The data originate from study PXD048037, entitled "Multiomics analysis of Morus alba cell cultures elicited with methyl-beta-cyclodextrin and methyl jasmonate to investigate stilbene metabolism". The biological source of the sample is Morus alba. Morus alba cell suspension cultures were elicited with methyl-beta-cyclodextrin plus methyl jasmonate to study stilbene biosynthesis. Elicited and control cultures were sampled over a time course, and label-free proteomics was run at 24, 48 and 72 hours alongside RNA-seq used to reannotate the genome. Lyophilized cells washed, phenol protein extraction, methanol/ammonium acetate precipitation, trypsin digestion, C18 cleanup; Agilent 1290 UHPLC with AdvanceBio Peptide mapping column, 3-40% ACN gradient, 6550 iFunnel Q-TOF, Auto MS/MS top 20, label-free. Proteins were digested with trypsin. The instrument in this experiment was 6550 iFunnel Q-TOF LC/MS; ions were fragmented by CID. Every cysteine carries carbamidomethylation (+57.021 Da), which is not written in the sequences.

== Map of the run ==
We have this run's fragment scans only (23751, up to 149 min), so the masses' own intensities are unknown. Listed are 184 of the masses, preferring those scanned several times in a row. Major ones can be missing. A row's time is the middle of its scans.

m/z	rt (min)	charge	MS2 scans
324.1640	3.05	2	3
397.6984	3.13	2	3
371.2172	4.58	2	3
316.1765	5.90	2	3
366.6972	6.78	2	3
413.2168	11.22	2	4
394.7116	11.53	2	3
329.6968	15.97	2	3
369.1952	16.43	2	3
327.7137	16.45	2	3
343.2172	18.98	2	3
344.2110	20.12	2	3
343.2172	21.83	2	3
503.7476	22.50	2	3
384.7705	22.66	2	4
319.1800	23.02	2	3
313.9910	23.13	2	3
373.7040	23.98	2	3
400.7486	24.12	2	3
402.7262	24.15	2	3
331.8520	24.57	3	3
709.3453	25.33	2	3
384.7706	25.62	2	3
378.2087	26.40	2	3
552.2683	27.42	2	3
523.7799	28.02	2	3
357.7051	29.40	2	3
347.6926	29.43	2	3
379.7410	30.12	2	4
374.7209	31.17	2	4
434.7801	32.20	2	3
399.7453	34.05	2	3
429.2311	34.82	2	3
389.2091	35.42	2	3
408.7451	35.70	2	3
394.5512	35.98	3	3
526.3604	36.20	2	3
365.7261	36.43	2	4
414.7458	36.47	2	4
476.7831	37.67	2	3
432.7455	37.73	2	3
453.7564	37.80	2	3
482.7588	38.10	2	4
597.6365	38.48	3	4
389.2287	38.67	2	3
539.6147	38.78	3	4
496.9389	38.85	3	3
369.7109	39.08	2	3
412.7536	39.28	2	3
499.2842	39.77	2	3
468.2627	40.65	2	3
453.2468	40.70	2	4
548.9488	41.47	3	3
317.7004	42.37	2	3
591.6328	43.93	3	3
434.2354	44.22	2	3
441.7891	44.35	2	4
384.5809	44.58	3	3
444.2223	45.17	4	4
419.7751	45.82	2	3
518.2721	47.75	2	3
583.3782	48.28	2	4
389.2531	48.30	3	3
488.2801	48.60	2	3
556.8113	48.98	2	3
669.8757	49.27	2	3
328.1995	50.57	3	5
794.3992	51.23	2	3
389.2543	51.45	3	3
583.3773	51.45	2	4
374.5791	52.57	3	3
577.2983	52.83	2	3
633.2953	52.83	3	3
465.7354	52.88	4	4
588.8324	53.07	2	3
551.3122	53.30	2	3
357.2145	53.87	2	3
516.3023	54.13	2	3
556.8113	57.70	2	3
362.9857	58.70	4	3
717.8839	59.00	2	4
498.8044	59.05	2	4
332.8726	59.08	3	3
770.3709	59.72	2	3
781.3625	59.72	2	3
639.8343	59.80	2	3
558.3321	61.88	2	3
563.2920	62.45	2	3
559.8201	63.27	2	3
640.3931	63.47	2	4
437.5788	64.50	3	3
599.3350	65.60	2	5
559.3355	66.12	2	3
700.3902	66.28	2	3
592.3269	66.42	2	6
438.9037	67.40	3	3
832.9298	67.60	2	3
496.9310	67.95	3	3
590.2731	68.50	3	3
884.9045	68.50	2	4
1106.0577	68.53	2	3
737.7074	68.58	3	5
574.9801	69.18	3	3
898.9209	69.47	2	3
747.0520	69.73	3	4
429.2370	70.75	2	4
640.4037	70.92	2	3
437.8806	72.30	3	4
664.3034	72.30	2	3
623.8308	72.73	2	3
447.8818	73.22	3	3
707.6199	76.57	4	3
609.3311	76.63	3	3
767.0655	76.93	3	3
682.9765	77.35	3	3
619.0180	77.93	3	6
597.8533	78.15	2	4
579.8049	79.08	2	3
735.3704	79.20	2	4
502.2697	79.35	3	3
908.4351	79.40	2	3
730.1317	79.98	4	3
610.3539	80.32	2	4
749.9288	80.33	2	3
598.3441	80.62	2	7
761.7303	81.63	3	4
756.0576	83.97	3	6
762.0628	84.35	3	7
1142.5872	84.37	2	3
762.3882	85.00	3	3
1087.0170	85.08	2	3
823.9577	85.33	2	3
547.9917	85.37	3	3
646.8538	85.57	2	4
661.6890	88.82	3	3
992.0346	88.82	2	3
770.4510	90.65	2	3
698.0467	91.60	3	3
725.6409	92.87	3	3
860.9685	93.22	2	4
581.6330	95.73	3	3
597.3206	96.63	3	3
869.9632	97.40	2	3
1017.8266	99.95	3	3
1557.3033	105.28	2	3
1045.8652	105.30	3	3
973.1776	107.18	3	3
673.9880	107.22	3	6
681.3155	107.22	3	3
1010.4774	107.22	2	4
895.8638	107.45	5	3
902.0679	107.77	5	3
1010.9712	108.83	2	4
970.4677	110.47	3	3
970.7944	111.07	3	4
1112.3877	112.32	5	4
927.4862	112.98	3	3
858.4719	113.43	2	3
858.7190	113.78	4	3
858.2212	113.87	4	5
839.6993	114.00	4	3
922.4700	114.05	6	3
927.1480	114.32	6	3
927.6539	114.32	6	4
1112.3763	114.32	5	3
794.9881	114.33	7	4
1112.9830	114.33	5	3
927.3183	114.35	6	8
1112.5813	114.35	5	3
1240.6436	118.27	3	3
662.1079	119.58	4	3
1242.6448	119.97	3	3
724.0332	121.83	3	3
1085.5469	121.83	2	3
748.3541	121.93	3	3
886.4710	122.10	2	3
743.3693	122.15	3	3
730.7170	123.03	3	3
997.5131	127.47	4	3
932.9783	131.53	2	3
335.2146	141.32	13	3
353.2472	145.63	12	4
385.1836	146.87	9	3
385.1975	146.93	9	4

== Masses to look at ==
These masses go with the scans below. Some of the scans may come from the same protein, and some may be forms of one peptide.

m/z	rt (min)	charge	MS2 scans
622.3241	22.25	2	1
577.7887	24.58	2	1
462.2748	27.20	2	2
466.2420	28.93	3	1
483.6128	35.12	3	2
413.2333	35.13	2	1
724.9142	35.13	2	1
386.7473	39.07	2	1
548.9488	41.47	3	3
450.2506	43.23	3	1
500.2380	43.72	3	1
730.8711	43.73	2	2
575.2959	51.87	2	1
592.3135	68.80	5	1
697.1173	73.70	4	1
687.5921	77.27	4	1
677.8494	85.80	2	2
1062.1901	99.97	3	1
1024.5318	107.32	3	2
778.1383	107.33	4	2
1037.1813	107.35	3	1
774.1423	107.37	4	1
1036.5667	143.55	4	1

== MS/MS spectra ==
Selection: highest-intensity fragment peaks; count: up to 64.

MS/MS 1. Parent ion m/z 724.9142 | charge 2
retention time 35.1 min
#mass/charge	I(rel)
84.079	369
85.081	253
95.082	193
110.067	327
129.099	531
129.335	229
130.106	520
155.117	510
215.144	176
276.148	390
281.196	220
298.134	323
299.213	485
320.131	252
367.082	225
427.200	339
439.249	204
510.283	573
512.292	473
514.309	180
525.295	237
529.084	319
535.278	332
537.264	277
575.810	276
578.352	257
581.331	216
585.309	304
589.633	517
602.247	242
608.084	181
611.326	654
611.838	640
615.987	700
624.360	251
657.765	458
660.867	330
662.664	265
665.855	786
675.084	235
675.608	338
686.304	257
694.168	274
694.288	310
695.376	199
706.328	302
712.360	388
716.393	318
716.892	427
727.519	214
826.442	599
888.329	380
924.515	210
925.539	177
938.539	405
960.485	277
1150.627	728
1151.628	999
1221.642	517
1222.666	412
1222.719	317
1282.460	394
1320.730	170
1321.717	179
Fragment matches:
512.292  y4+
712.360  y6+ +AE
924.515  y8+ +VI
1150.627  y10+ +PE
575.810  y10++
1221.642  y11+ +A
611.326  y11++
1320.730  y12+ +V
660.867  y12++
299.213  b3+ +KVA
525.295  b5+ +PE
624.360  b6+ +V
281.196  b3-H2O+
716.393  parent-NH3++
439.249  internal-PEVI
84.079  immonium K-NH3
716.892  parent-NH3++ 13C
1151.628  y10+ 13C
Peptide: KVAPEVIAEHTVR
Confidence in the match: almost certain, 99%
Not ruled out: none close

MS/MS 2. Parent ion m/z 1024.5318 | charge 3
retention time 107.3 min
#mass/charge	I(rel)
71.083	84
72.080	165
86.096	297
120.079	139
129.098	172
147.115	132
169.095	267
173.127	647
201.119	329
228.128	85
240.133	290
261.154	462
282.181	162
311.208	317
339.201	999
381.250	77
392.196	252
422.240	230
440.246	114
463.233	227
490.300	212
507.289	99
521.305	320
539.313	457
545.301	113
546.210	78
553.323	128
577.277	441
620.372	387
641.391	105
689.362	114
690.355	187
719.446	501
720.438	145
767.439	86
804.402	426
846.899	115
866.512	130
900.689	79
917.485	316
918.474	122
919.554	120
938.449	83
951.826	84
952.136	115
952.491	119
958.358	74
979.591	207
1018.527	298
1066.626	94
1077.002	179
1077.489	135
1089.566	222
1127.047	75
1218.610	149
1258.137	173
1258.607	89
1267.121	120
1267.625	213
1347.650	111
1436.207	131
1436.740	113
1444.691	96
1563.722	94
Fragment matches:
147.115  y1+ +K
261.154  y2+ +N
392.196  y3+ +M
463.233  y4+ +A
577.277  y5+ +N
690.355  y6+ +L
804.402  y7+ +N
917.485  y8+ +L
1018.527  y9+ +T
1089.566  y10+ +A
1218.610  y11+ +E
1347.650  y12+ +E
1563.722  y14+ +SE
1077.002  y20++
1267.121  y24++
1436.207  y28++
201.119  b2+ +TV
440.246  b5+ +PAA
539.313  b6+ +V
919.554  b10+
1066.626  b11+ +F
1258.137  y24-H2O++
1258.607  y24-NH3++
422.240  b5-H2O+
521.305  b6-H2O+
173.127  a2+
169.095  internal-PA
240.133  internal-PAA
282.181  internal-PAI
339.201  internal-VPAA
381.250  internal-VPAI
507.289  internal-PAAVPA
72.080  immonium V
86.096  immonium L/I
120.079  immonium F
1267.625  y24++ 13C
Peptide: TVPAAVPAIVFLSGGQSEEEATLNLNAMNK
Confidence in the match: almost certain, 99%
Not ruled out: none close

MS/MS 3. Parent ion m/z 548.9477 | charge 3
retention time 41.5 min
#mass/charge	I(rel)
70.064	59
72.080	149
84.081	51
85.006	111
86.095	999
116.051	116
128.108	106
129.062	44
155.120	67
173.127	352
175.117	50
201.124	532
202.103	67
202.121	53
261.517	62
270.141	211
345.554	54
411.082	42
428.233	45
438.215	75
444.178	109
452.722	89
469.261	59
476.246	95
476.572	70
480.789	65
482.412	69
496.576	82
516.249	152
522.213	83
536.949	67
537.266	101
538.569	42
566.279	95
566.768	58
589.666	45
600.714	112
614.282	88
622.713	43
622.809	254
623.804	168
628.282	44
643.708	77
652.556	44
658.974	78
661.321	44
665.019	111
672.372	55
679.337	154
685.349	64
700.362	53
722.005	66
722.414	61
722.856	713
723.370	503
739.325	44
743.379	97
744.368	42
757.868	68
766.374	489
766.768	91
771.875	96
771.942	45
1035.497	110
Fragment matches:
175.117  y1+ +R
516.249  y8++
622.809  y10++ +NV
679.337  y11++ +I
722.856  y12++ +S
766.374  y13++ +S
201.124  b2+ +LS
743.379  b7+
428.233  y3-NH3+
614.282  y10-NH3++
757.868  y13-NH3++
270.141  b3-H2O+
173.127  a2+
72.080  immonium V
86.095  immonium L/I
Peptide: LSSINVENVES(fo)NRR
Confidence in the match: more likely than not, 75%
Not ruled out: none close

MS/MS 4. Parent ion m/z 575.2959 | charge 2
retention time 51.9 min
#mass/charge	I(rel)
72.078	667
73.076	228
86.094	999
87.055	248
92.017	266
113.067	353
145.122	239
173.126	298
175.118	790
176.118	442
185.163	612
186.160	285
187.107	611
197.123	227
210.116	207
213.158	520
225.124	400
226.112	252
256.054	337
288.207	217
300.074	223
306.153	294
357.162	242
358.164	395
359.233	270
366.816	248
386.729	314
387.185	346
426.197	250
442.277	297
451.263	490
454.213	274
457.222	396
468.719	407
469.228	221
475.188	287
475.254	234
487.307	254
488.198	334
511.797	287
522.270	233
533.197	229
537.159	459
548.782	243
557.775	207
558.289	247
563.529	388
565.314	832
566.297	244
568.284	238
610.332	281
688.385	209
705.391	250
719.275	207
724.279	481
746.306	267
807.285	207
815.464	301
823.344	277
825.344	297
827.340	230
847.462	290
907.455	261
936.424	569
Fragment matches:
175.118  y1+ +R
288.207  y2+ +L
451.263  y3+ +Y
565.314  y4+ +N
907.455  y7+ +DNI
358.164  b3+ +ELD
225.124  b2-H2O+
566.297  parent-H2O++
86.094  immonium L/I
87.055  immonium N
Peptide: ELDNINYLR
Confidence in the match: highly likely, 90%
Not ruled out: none close

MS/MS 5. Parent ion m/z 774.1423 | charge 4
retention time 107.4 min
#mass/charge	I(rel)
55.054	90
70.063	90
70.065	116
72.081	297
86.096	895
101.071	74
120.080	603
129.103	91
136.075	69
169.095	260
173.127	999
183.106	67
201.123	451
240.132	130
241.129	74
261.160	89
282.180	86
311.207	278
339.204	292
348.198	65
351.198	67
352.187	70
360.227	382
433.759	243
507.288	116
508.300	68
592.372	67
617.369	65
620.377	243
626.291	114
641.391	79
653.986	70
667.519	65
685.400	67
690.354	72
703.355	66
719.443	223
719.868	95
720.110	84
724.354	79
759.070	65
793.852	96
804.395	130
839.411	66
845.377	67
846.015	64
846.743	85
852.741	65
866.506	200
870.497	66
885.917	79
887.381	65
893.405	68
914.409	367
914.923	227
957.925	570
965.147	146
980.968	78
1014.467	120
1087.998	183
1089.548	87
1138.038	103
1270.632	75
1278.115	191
Fragment matches:
261.160  y2+ +NK
690.354  y6+
804.395  y7+ +N
885.917  y16++
914.409  y17++ +G
957.925  y18++ +S
1014.467  y19++ +L
1087.998  y20++ +F
1278.115  y24++
201.123  b2+ +TV
129.103  y1-H2O+
351.198  b4-H2O+
173.127  a2+
169.095  internal-PA
240.132  internal-PAA
282.180  internal-PAI
339.204  internal-VPAA
360.227  internal-IVF
507.288  internal-PAAVPA
70.065  immonium P
72.081  immonium V
86.096  immonium L/I
101.071  immonium Q
120.080  immonium F
Peptide: TVPAAVPAIVFLSGGQSEEEATLNLNAMNK with a sodium ion in place of a proton (+21.982 Da); the site is not settled
Confidence in the match: about even, 40%
Not ruled out: none close

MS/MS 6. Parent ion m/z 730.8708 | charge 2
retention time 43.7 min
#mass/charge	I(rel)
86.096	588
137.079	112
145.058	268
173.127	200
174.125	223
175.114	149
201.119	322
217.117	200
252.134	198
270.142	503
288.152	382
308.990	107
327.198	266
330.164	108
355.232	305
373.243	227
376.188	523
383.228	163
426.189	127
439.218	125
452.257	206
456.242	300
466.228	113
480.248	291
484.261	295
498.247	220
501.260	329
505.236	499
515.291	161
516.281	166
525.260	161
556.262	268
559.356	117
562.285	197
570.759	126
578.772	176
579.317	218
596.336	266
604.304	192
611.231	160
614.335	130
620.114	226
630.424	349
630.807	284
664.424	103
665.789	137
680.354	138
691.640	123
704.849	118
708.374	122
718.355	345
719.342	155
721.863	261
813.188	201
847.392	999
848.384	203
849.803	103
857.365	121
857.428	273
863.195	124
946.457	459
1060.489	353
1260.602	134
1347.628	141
Fragment matches:
175.114  y1+ +R
376.188  y3+ +SN
505.236  y4+ +E
604.304  y5+ +V
718.355  y6+ +N
847.392  y7+ +E
946.457  y8+ +V
1060.489  y9+ +N
1260.602  y11+ +SI
630.807  y11++
1347.628  y12+ +S
201.119  b2+ +LS
288.152  b3+ +S
515.291  b5+ +IN
614.335  b6+ +V
857.428  b8+ +EN
578.772  y10-NH3++
270.142  b3-H2O+
383.228  b4-H2O+
498.247  b5-NH3+
596.336  b6-H2O+
173.127  a2+
721.863  parent-H2O++
327.198  internal-INV
456.242  internal-INVE
86.096  immonium L/I
Peptide: LSSINVENVESNR
Confidence in the match: almost certain, 99%
Not ruled out: none close

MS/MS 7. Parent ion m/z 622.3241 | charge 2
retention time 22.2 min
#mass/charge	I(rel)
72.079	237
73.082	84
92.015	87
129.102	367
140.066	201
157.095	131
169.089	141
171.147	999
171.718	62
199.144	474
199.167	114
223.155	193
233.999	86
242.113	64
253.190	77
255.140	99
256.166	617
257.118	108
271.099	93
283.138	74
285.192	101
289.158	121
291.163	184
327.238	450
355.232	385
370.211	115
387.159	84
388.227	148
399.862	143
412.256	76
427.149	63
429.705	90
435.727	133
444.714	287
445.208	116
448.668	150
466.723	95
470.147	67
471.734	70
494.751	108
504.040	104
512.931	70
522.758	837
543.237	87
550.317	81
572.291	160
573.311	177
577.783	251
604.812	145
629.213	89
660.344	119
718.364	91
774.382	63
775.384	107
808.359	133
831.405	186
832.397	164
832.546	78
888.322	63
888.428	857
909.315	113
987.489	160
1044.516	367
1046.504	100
Fragment matches:
289.158  y2+ +NR
388.227  y3+ +V
573.311  y5+ +NA
660.344  y6+ +S
774.382  y8+ +GG
831.405  y9+ +G
888.428  y10+ +G
444.714  y10++
987.489  y11+ +V
1044.516  y12+ +G
522.758  y12++
572.291  y13++ +V
199.144  b2+ +VV
256.166  b3+ +G
355.232  b4+ +V
412.256  b5+ +G
171.147  a2+
327.238  a4+
129.102  internal-VG-CO
157.095  internal-VG
72.079  immonium V
775.384  y8+ 13C
Peptide: VVGVGGGGSNAVNR picked at isotope +1
Confidence in the match: highly likely, 90%
Not ruled out: none close

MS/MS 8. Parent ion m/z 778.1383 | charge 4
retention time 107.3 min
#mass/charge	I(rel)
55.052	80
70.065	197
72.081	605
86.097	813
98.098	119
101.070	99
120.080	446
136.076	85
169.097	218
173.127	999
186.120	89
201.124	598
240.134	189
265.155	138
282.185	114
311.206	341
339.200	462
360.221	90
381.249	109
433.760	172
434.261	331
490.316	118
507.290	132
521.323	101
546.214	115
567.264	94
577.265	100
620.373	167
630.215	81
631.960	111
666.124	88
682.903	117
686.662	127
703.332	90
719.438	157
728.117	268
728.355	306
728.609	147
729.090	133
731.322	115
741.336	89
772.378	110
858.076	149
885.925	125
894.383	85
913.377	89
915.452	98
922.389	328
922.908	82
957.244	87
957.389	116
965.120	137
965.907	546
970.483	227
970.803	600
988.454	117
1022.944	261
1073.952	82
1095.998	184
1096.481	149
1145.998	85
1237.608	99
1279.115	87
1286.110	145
Fragment matches: no ion series assigned
Peptide: none found

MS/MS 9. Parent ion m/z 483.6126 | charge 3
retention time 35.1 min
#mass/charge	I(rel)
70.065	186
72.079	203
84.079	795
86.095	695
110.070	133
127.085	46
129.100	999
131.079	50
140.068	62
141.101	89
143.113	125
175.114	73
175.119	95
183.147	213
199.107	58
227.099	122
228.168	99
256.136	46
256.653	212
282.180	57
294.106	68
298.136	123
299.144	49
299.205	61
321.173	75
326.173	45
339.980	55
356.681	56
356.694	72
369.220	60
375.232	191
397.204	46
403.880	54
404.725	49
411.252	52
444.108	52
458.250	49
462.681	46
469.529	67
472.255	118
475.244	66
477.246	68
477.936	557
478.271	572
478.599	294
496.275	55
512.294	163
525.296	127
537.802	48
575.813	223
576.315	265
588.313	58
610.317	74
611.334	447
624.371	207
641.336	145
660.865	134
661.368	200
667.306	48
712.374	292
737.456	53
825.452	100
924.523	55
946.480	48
Same neutral mass as scan 1, in a different charge state and at about the same time. Recurring here: that scan's b5+, b6+, y4+, y6+, y8+, y10++, y11++ and y12++.
Fragment matches:
175.119  y1+ +R
375.232  y3+ +TV
512.294  y4+ +H
256.653  y4++
641.336  y5+ +E
321.173  y5++
712.374  y6+ +A
356.694  y6++
825.452  y7+ +I
924.523  y8+ +V
575.813  y10++ +PE
611.334  y11++ +A
660.865  y12++ +V
228.168  b2+ +KV
299.205  b3+ +A
525.296  b5+ +PE
624.371  b6+ +V
737.456  b7+ +I
537.802  b10++ +AEH
404.725  y7-NH3++
282.180  b3-NH3+
141.101  b3-H2O++
477.936  parent-NH3+++
326.173  internal-PEV
70.065  immonium P
72.079  immonium V
86.095  immonium L/I
110.070  immonium H
478.271  parent-NH3+++ 13C
576.315  y10++ 13C
661.368  y12++ 13C
Peptide: KVAPEVIAEHTVR
Confidence in the match: almost certain, 99%
Not ruled out: none close

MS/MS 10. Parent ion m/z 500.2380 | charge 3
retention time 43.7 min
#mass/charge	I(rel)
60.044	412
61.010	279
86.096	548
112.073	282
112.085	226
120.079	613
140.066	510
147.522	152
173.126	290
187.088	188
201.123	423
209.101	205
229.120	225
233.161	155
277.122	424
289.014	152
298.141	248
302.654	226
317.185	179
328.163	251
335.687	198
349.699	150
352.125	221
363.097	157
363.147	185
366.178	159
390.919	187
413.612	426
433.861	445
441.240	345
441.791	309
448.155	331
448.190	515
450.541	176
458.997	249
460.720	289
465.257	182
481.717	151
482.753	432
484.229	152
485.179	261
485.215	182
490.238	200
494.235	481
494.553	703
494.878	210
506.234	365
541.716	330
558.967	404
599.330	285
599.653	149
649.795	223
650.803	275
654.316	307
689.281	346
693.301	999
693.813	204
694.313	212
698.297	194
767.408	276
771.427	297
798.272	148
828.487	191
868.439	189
Fragment matches: no ion series assigned
Peptide: no reliable match

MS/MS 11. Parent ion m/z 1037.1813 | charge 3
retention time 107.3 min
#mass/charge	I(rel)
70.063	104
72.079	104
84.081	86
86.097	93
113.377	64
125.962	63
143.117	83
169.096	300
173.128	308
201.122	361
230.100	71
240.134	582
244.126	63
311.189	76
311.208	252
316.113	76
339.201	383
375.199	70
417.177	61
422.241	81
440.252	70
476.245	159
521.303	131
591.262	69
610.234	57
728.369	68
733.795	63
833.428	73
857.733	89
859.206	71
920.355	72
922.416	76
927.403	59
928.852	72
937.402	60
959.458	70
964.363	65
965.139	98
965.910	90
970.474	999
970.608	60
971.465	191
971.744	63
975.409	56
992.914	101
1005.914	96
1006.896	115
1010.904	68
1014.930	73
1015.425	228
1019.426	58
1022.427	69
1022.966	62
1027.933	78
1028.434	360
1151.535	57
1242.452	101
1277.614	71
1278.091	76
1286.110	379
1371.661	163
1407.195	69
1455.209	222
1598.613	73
Fragment matches: no ion series assigned
Peptide: unidentified

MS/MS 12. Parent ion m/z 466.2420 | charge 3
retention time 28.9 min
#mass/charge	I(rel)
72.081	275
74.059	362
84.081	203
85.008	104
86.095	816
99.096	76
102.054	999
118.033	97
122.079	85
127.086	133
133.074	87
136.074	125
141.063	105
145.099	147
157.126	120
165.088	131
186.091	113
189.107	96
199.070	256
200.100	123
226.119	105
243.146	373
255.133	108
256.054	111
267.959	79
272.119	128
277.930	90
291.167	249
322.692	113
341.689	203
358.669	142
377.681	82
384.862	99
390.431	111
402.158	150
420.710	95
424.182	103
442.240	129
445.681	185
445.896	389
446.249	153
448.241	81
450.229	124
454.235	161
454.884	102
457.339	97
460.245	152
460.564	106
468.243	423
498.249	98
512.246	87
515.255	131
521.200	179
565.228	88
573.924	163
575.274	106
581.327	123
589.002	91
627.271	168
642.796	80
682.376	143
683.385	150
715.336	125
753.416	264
Fragment matches:
74.059  y1++ +K
468.243  y4+ +GTY
581.327  y5+ +L
291.167  y5++
682.376  y6+ +T
341.689  y6++
753.416  y7+ +A
243.146  b2+ +AK(carb)
515.255  b5+ +ANS
715.336  b7+ +EA
450.229  y4-H2O+
226.119  b2-NH3+
627.271  b6-NH3+
460.245  parent-H2O+++
460.564  parent-NH3+++
402.158  internal-ANSE
84.081  immonium K-NH3
86.095  immonium L/I
102.054  immonium E
136.074  immonium Y
Peptide: AK(carb)ANSEATLGTYK
Confidence in the match: highly likely, 85%
Not ruled out: none close

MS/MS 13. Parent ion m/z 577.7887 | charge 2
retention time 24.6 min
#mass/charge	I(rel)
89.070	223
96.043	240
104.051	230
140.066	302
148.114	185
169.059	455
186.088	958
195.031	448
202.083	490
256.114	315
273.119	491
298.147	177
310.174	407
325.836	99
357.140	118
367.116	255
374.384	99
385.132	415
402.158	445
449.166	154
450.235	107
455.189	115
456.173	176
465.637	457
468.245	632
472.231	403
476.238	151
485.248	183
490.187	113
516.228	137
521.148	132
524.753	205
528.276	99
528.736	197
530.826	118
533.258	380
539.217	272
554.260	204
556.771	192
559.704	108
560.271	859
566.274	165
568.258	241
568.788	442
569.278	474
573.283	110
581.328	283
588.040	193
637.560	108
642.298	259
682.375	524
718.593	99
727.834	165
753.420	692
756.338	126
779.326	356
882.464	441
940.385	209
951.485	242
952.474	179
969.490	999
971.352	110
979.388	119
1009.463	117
Against scan 12, the neutral mass is about 242.14 Da lighter. The peaks in common include that scan's y4+, y5+, y6+ and y7+. Moved by the same mass: scan 12's b5+ to 273.119 (b3+ here).
Fragment matches:
310.174  y2+ +YK
468.245  y4+ +GT
581.328  y5+ +L
682.375  y6+ +T
753.420  y7+ +A
882.464  y8+ +E
969.490  y9+ +S
485.248  y9++
186.088  b2+ +AN
273.119  b3+ +S
402.158  b4+ +E
450.235  y4-H2O+
951.485  y9-H2O+
952.474  y9-NH3+
476.238  y9-H2O++
533.258  y10-H2O++
169.059  b2-NH3+
385.132  b4-NH3+
455.189  b5-H2O+
456.173  b5-NH3+
568.788  parent-H2O++
569.278  parent-NH3++
202.083  internal-NS
Peptide: ANSEATLGTYK
Confidence in the match: almost certain, 99%
Not ruled out: none close

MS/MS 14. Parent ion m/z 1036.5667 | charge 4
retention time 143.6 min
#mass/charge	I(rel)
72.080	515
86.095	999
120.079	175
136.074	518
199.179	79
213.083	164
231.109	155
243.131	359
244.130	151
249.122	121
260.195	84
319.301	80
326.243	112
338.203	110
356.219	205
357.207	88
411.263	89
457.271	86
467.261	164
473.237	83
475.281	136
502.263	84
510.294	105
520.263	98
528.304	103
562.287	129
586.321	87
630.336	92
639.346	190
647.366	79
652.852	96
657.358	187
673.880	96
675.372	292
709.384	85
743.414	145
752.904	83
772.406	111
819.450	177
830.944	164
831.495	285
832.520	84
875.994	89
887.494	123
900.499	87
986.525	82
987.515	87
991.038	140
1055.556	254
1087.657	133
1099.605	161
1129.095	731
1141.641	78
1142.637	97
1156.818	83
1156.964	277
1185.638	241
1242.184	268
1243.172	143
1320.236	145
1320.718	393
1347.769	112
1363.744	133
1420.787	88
Fragment matches:
260.195  y2+ +LK
831.495  y7+
1087.657  y10+ +AGK
673.880  y13++ +STA
819.450  y15++ +YQ
875.994  y16++ +L
991.038  y18++ +ET
1055.556  y19++ +E
1129.095  y20++ +F
1185.638  y21++ +L
1242.184  y22++ +I
1320.236  y24++ +GV
1363.744  y25++ +S
1156.964  y32+++
243.131  b2+ +EL
356.219  b3+ +L
675.372  b6+ +FTA
900.499  b9+ +PGA
1141.641  b11+ +LQ
338.203  b3-H2O+
586.321  b5-H2O+
657.358  b6-H2O+
244.130  internal-SGV
249.122  internal-FT
326.243  internal-VIL
467.261  internal-PGALQ
72.080  immonium V
86.095  immonium L/I
120.079  immonium F
136.074  immonium Y
1142.637  b11+ 13C
Peptide: ELLFTAPGALQYLSGVILFEETLYQSTAAGKPFVEVLK
Confidence in the match: highly likely, 90%
Not ruled out: none close

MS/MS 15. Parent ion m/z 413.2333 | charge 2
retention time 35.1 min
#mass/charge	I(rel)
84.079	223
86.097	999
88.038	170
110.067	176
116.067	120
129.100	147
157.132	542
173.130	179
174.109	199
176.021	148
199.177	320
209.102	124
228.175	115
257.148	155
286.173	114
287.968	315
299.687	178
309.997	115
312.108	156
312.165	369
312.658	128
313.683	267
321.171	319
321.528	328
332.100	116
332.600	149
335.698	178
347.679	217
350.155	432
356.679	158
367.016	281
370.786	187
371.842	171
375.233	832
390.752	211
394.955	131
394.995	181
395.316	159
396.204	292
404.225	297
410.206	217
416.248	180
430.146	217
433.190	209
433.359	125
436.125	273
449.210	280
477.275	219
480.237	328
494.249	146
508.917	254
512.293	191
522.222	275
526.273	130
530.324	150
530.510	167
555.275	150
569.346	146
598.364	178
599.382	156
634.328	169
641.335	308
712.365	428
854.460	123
Against scan 9, the neutral mass is about 623.36 Da lighter. Recurring here: that scan's y3+, y4+, y5+, y5++ and y6+.
Fragment matches:
375.233  y3+ +TVR
512.293  y4+ +H
641.335  y5+ +E
321.171  y5++
712.365  y6+ +A
312.165  y5-H2O++
312.658  y5-NH3++
347.679  y6-H2O++
157.132  a2+
286.173  a3+
404.225  parent-H2O++
86.097  immonium L/I
Peptide: IAEHTVR
Confidence in the match: highly likely, 95%
Not ruled out: none close

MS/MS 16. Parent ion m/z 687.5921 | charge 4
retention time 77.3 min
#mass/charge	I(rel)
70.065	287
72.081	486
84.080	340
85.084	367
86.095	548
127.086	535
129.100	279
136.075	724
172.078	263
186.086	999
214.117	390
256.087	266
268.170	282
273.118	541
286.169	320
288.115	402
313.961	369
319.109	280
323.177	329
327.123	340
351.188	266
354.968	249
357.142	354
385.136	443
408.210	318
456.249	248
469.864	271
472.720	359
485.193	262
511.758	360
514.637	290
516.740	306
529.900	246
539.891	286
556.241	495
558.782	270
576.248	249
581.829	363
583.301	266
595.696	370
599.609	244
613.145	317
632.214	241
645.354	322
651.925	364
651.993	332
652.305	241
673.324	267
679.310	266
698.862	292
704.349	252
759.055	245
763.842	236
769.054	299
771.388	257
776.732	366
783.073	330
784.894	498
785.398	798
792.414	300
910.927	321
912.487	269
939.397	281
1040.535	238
Fragment matches:
456.249  y9++
1040.535  y10+ +E
698.862  y14++
784.894  y16++ +GD
759.055  y22+++
186.086  b2+ +AN
273.118  b3+ +S
129.100  y1-H2O+
511.758  y10-H2O++
256.087  b3-NH3+
385.136  b4-NH3+
556.241  b6-H2O+
288.115  internal-SEA
72.081  immonium V
84.080  immonium K-NH3
86.095  immonium L/I
136.075  immonium Y
785.398  y16++ 13C
Peptide: ANSEATLGTYK(carb)GDATLAEGAAESLHVK
Confidence in the match: less likely, 35%
Not ruled out: none close

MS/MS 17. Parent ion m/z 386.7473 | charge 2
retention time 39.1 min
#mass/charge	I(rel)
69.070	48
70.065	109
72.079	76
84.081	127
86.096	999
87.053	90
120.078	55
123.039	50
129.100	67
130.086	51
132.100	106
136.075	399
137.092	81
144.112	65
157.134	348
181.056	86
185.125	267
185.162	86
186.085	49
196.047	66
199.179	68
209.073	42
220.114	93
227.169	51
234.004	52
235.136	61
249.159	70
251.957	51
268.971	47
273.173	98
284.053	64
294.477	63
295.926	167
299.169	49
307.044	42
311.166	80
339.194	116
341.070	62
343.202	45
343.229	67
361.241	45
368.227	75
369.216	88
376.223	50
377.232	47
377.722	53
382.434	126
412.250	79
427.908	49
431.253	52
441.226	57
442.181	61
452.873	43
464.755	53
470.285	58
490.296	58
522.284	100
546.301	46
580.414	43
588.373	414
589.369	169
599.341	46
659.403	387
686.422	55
Fragment matches: no ion series assigned
Peptide: unidentified

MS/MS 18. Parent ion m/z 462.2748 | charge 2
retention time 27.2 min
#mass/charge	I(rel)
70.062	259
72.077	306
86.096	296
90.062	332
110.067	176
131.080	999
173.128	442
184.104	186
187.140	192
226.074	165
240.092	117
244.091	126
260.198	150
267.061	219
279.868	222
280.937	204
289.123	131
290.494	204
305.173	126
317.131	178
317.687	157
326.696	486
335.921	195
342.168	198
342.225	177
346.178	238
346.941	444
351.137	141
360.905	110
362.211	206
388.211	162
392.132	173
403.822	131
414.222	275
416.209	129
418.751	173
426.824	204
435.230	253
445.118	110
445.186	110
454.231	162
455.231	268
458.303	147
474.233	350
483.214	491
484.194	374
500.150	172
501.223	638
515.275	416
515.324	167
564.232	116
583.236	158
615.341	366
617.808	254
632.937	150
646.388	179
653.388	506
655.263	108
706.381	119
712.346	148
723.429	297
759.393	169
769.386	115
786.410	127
Fragment matches: no ion series assigned
Peptide: no confident match

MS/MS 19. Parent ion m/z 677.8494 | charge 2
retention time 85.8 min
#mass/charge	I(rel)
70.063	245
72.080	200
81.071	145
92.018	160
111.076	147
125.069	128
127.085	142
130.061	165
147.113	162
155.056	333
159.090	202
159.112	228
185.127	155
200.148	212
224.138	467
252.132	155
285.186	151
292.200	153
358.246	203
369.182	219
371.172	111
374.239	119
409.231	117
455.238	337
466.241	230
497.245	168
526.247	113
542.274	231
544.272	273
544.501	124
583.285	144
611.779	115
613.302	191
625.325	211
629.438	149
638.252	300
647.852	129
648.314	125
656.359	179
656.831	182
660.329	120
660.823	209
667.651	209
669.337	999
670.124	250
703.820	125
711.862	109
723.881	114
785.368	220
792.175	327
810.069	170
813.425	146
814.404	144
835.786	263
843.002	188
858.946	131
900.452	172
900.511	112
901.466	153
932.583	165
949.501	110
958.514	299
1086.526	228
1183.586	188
Fragment matches:
466.241  y4+
613.302  y5+ +F
813.425  y7+ +LS
900.452  y8+ +S
1086.526  y9+ +W
1183.586  y10+ +P
455.238  b3+ +K(carb)PW
542.274  b4+ +S
583.285  y10-H2O++
252.132  b2-NH3+
669.337  parent-NH3++
371.172  internal-PWS
70.063  immonium P
159.090  immonium W
Peptide: K(carb)PWSLSFSFGR
Confidence in the match: highly likely, 90%
Not ruled out: none close

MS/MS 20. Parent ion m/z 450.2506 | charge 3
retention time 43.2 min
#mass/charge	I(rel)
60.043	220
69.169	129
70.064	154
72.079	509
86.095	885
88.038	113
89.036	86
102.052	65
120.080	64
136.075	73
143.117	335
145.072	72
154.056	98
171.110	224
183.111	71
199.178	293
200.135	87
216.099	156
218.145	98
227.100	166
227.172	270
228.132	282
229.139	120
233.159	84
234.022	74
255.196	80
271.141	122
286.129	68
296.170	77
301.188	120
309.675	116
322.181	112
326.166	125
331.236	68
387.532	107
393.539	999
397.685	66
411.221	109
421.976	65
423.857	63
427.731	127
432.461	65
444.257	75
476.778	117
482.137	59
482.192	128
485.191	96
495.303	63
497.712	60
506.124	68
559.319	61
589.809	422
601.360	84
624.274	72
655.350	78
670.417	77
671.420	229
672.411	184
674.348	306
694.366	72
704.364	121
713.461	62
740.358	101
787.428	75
Fragment matches: no ion series assigned
Peptide: not identified

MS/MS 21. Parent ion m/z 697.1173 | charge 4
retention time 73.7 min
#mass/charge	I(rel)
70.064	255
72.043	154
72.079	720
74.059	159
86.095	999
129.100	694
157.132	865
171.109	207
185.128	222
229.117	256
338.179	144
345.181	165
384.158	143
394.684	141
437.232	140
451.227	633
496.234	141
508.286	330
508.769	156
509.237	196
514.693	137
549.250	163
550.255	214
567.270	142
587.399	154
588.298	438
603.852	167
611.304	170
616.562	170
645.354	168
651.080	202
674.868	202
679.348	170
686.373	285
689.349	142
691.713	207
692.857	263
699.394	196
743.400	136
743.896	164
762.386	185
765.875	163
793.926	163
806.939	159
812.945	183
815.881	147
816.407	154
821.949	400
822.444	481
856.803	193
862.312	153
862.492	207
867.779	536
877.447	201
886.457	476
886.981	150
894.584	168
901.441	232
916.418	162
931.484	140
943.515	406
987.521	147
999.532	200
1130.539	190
Fragment matches:
74.059  y1++ +K
588.298  y6+
689.349  y7+ +T
345.181  y7++
1130.539  y11+
686.373  y13++ +LK
821.949  y16++ +GTL
886.457  y17++ +E
867.779  y24+++
185.128  b2+ +AL
394.684  b7++
901.441  b8+ +L
451.227  b8++
999.532  b18++
129.100  y1-H2O+
812.945  y16-H2O++
877.447  y17-H2O++
157.132  a2+
692.857  parent-NH3++++
229.117  internal-LN(deam)
70.064  immonium P
72.079  immonium V
86.095  immonium L/I
822.444  y16++ 13C
Peptide: ALN(deam)DHHVLLEGTLLKPNMVTPGSEAK
Confidence in the match: more likely than not, 80%
Not ruled out: none close

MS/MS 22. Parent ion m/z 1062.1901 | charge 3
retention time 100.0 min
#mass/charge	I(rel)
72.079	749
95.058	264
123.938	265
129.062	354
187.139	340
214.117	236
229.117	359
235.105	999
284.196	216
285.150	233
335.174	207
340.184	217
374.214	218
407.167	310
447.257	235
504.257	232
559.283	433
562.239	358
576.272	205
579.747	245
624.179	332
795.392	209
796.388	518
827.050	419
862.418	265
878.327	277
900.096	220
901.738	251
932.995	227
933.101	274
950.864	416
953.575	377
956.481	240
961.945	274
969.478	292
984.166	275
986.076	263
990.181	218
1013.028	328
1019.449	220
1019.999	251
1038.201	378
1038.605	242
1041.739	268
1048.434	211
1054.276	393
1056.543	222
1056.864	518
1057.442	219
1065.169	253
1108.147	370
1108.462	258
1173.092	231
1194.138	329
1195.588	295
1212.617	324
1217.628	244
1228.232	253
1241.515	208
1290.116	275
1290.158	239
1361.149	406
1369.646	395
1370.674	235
Fragment matches:
504.257  y4+
795.392  y7+ +GPH
969.478  y17++
1369.646  y24++
235.105  b2+ +YA
447.257  b4+ +VI
1361.149  y24-NH3++
72.079  immonium V
Peptide: YAVICQENGLVPIVEPEILVDGPHDIEK with a calcium ion in place of two protons (+37.947 Da) (unlocalised)
Confidence in the match: about even, 40%
Not ruled out: none close

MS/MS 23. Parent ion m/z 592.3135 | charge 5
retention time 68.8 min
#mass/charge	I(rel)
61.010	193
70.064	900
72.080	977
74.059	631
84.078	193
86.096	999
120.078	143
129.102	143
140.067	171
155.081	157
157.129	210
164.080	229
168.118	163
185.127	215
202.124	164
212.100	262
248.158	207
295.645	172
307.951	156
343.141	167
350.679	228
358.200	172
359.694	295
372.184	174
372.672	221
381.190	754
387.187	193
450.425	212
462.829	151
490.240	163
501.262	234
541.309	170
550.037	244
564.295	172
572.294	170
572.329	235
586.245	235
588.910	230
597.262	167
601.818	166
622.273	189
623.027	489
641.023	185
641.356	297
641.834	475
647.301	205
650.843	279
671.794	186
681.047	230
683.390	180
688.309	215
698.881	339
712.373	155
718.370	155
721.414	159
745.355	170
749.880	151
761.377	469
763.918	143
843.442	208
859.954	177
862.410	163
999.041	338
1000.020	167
Fragment matches:
74.059  y1++ +K
761.377  y7+
381.190  y7++
862.410  y8+ +T
185.127  b2+ +AL
688.309  b6+
650.843  b12++
763.918  b14++ +LL
999.041  b18++
129.102  y1-H2O+
295.645  y5-NH3++
647.301  y6-NH3+
372.184  y7-H2O++
372.672  y7-NH3++
641.834  b12-H2O++
588.910  parent-NH3^5
155.081  internal-PG
212.100  internal-PN
343.141  internal-PNM
70.064  immonium P
72.080  immonium V
86.096  immonium L/I
Peptide: ALNDHHVLLEGTLLKPNMVTPGSDSK(carb)K
Confidence in the match: less likely, 25%
Not ruled out: ALNDHHVLLEGTLLKPNMVTPGSDSKK(carb) - less likely, 15%

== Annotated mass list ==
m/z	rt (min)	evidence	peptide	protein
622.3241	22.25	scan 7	VVGVGGGGSNAVNR picked at isotope +1	Cell division protein FtsZ-1-like protein (W9RBJ2)
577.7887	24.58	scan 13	ANSEATLGTYK	Fructose-bisphosphate aldolase (W9R450)
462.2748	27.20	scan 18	unassigned	-
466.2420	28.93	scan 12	AK(carb)ANSEATLGTYK	Fructose-bisphosphate aldolase (W9R450)
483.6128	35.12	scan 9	KVAPEVIAEHTVR	Fructose-bisphosphate aldolase (W9R450)
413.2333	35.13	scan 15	IAEHTVR	Fructose-bisphosphate aldolase (W9R450)
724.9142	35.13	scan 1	KVAPEVIAEHTVR	Fructose-bisphosphate aldolase (W9R450)
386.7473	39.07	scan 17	unassigned	-
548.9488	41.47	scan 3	LSSINVENVES(fo)NRR (uncertain)	Fructose-bisphosphate aldolase (W9R450), if the peptide is right
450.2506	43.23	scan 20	unassigned	-
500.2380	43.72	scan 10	unassigned	-
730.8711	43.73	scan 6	LSSINVENVESNR	Fructose-bisphosphate aldolase (W9R450)
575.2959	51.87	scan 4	ELDNINYLR	Nuclear matrix constituent protein 1-like protein (W9R5Q2)
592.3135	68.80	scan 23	ALNDHHVLLEGTLLKPNMVTPGSDSK(carb)K (only a guess)	a variant or close relative of Fructose-bisphosphate aldolase (W9R450), if the peptide is right
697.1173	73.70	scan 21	ALN(deam)DHHVLLEGTLLKPNMVTPGSEAK (uncertain)	Fructose-bisphosphate aldolase (W9R450), if the peptide is right
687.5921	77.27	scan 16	ANSEATLGTYK(carb)GDATLAEGAAESLHVK (only a guess)	Fructose-bisphosphate aldolase (W9R450), if the peptide is right
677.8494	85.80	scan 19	K(carb)PWSLSFSFGR	Fructose-bisphosphate aldolase (W9R450)
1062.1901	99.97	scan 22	YAVICQENGLVPIVEPEILVDGPHDIEK with a calcium ion in place of two protons (+37.947 Da) (unlocalised) (only a guess)	Fructose-bisphosphate aldolase (W9R450), if the peptide is right
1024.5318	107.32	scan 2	TVPAAVPAIVFLSGGQSEEEATLNLNAMNK	Fructose-bisphosphate aldolase (W9R450)
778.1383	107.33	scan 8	unassigned	-
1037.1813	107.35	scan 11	unassigned	-
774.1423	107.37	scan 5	TVPAAVPAIVFLSGGQSEEEATLNLNAMNK plus a sodium ion in place of a proton (+21.982 Da), site not determined (only a guess)	Fructose-bisphosphate aldolase (W9R450), if the peptide is right
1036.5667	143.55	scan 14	ELLFTAPGALQYLSGVILFEETLYQSTAAGKPFVEVLK	a variant or close relative of Fructose-bisphosphate aldolase (W9R450)

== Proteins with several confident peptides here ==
- Scans 1, 2, 6, 9, 12, 13, 14, 15 and 19: 8 peptides of Fructose-bisphosphate aldolase (L484_013807, W9R450, Morus notabilis) or of its close relatives. Scans 3, 5, 16, 21, 22 and 23 may belong here too.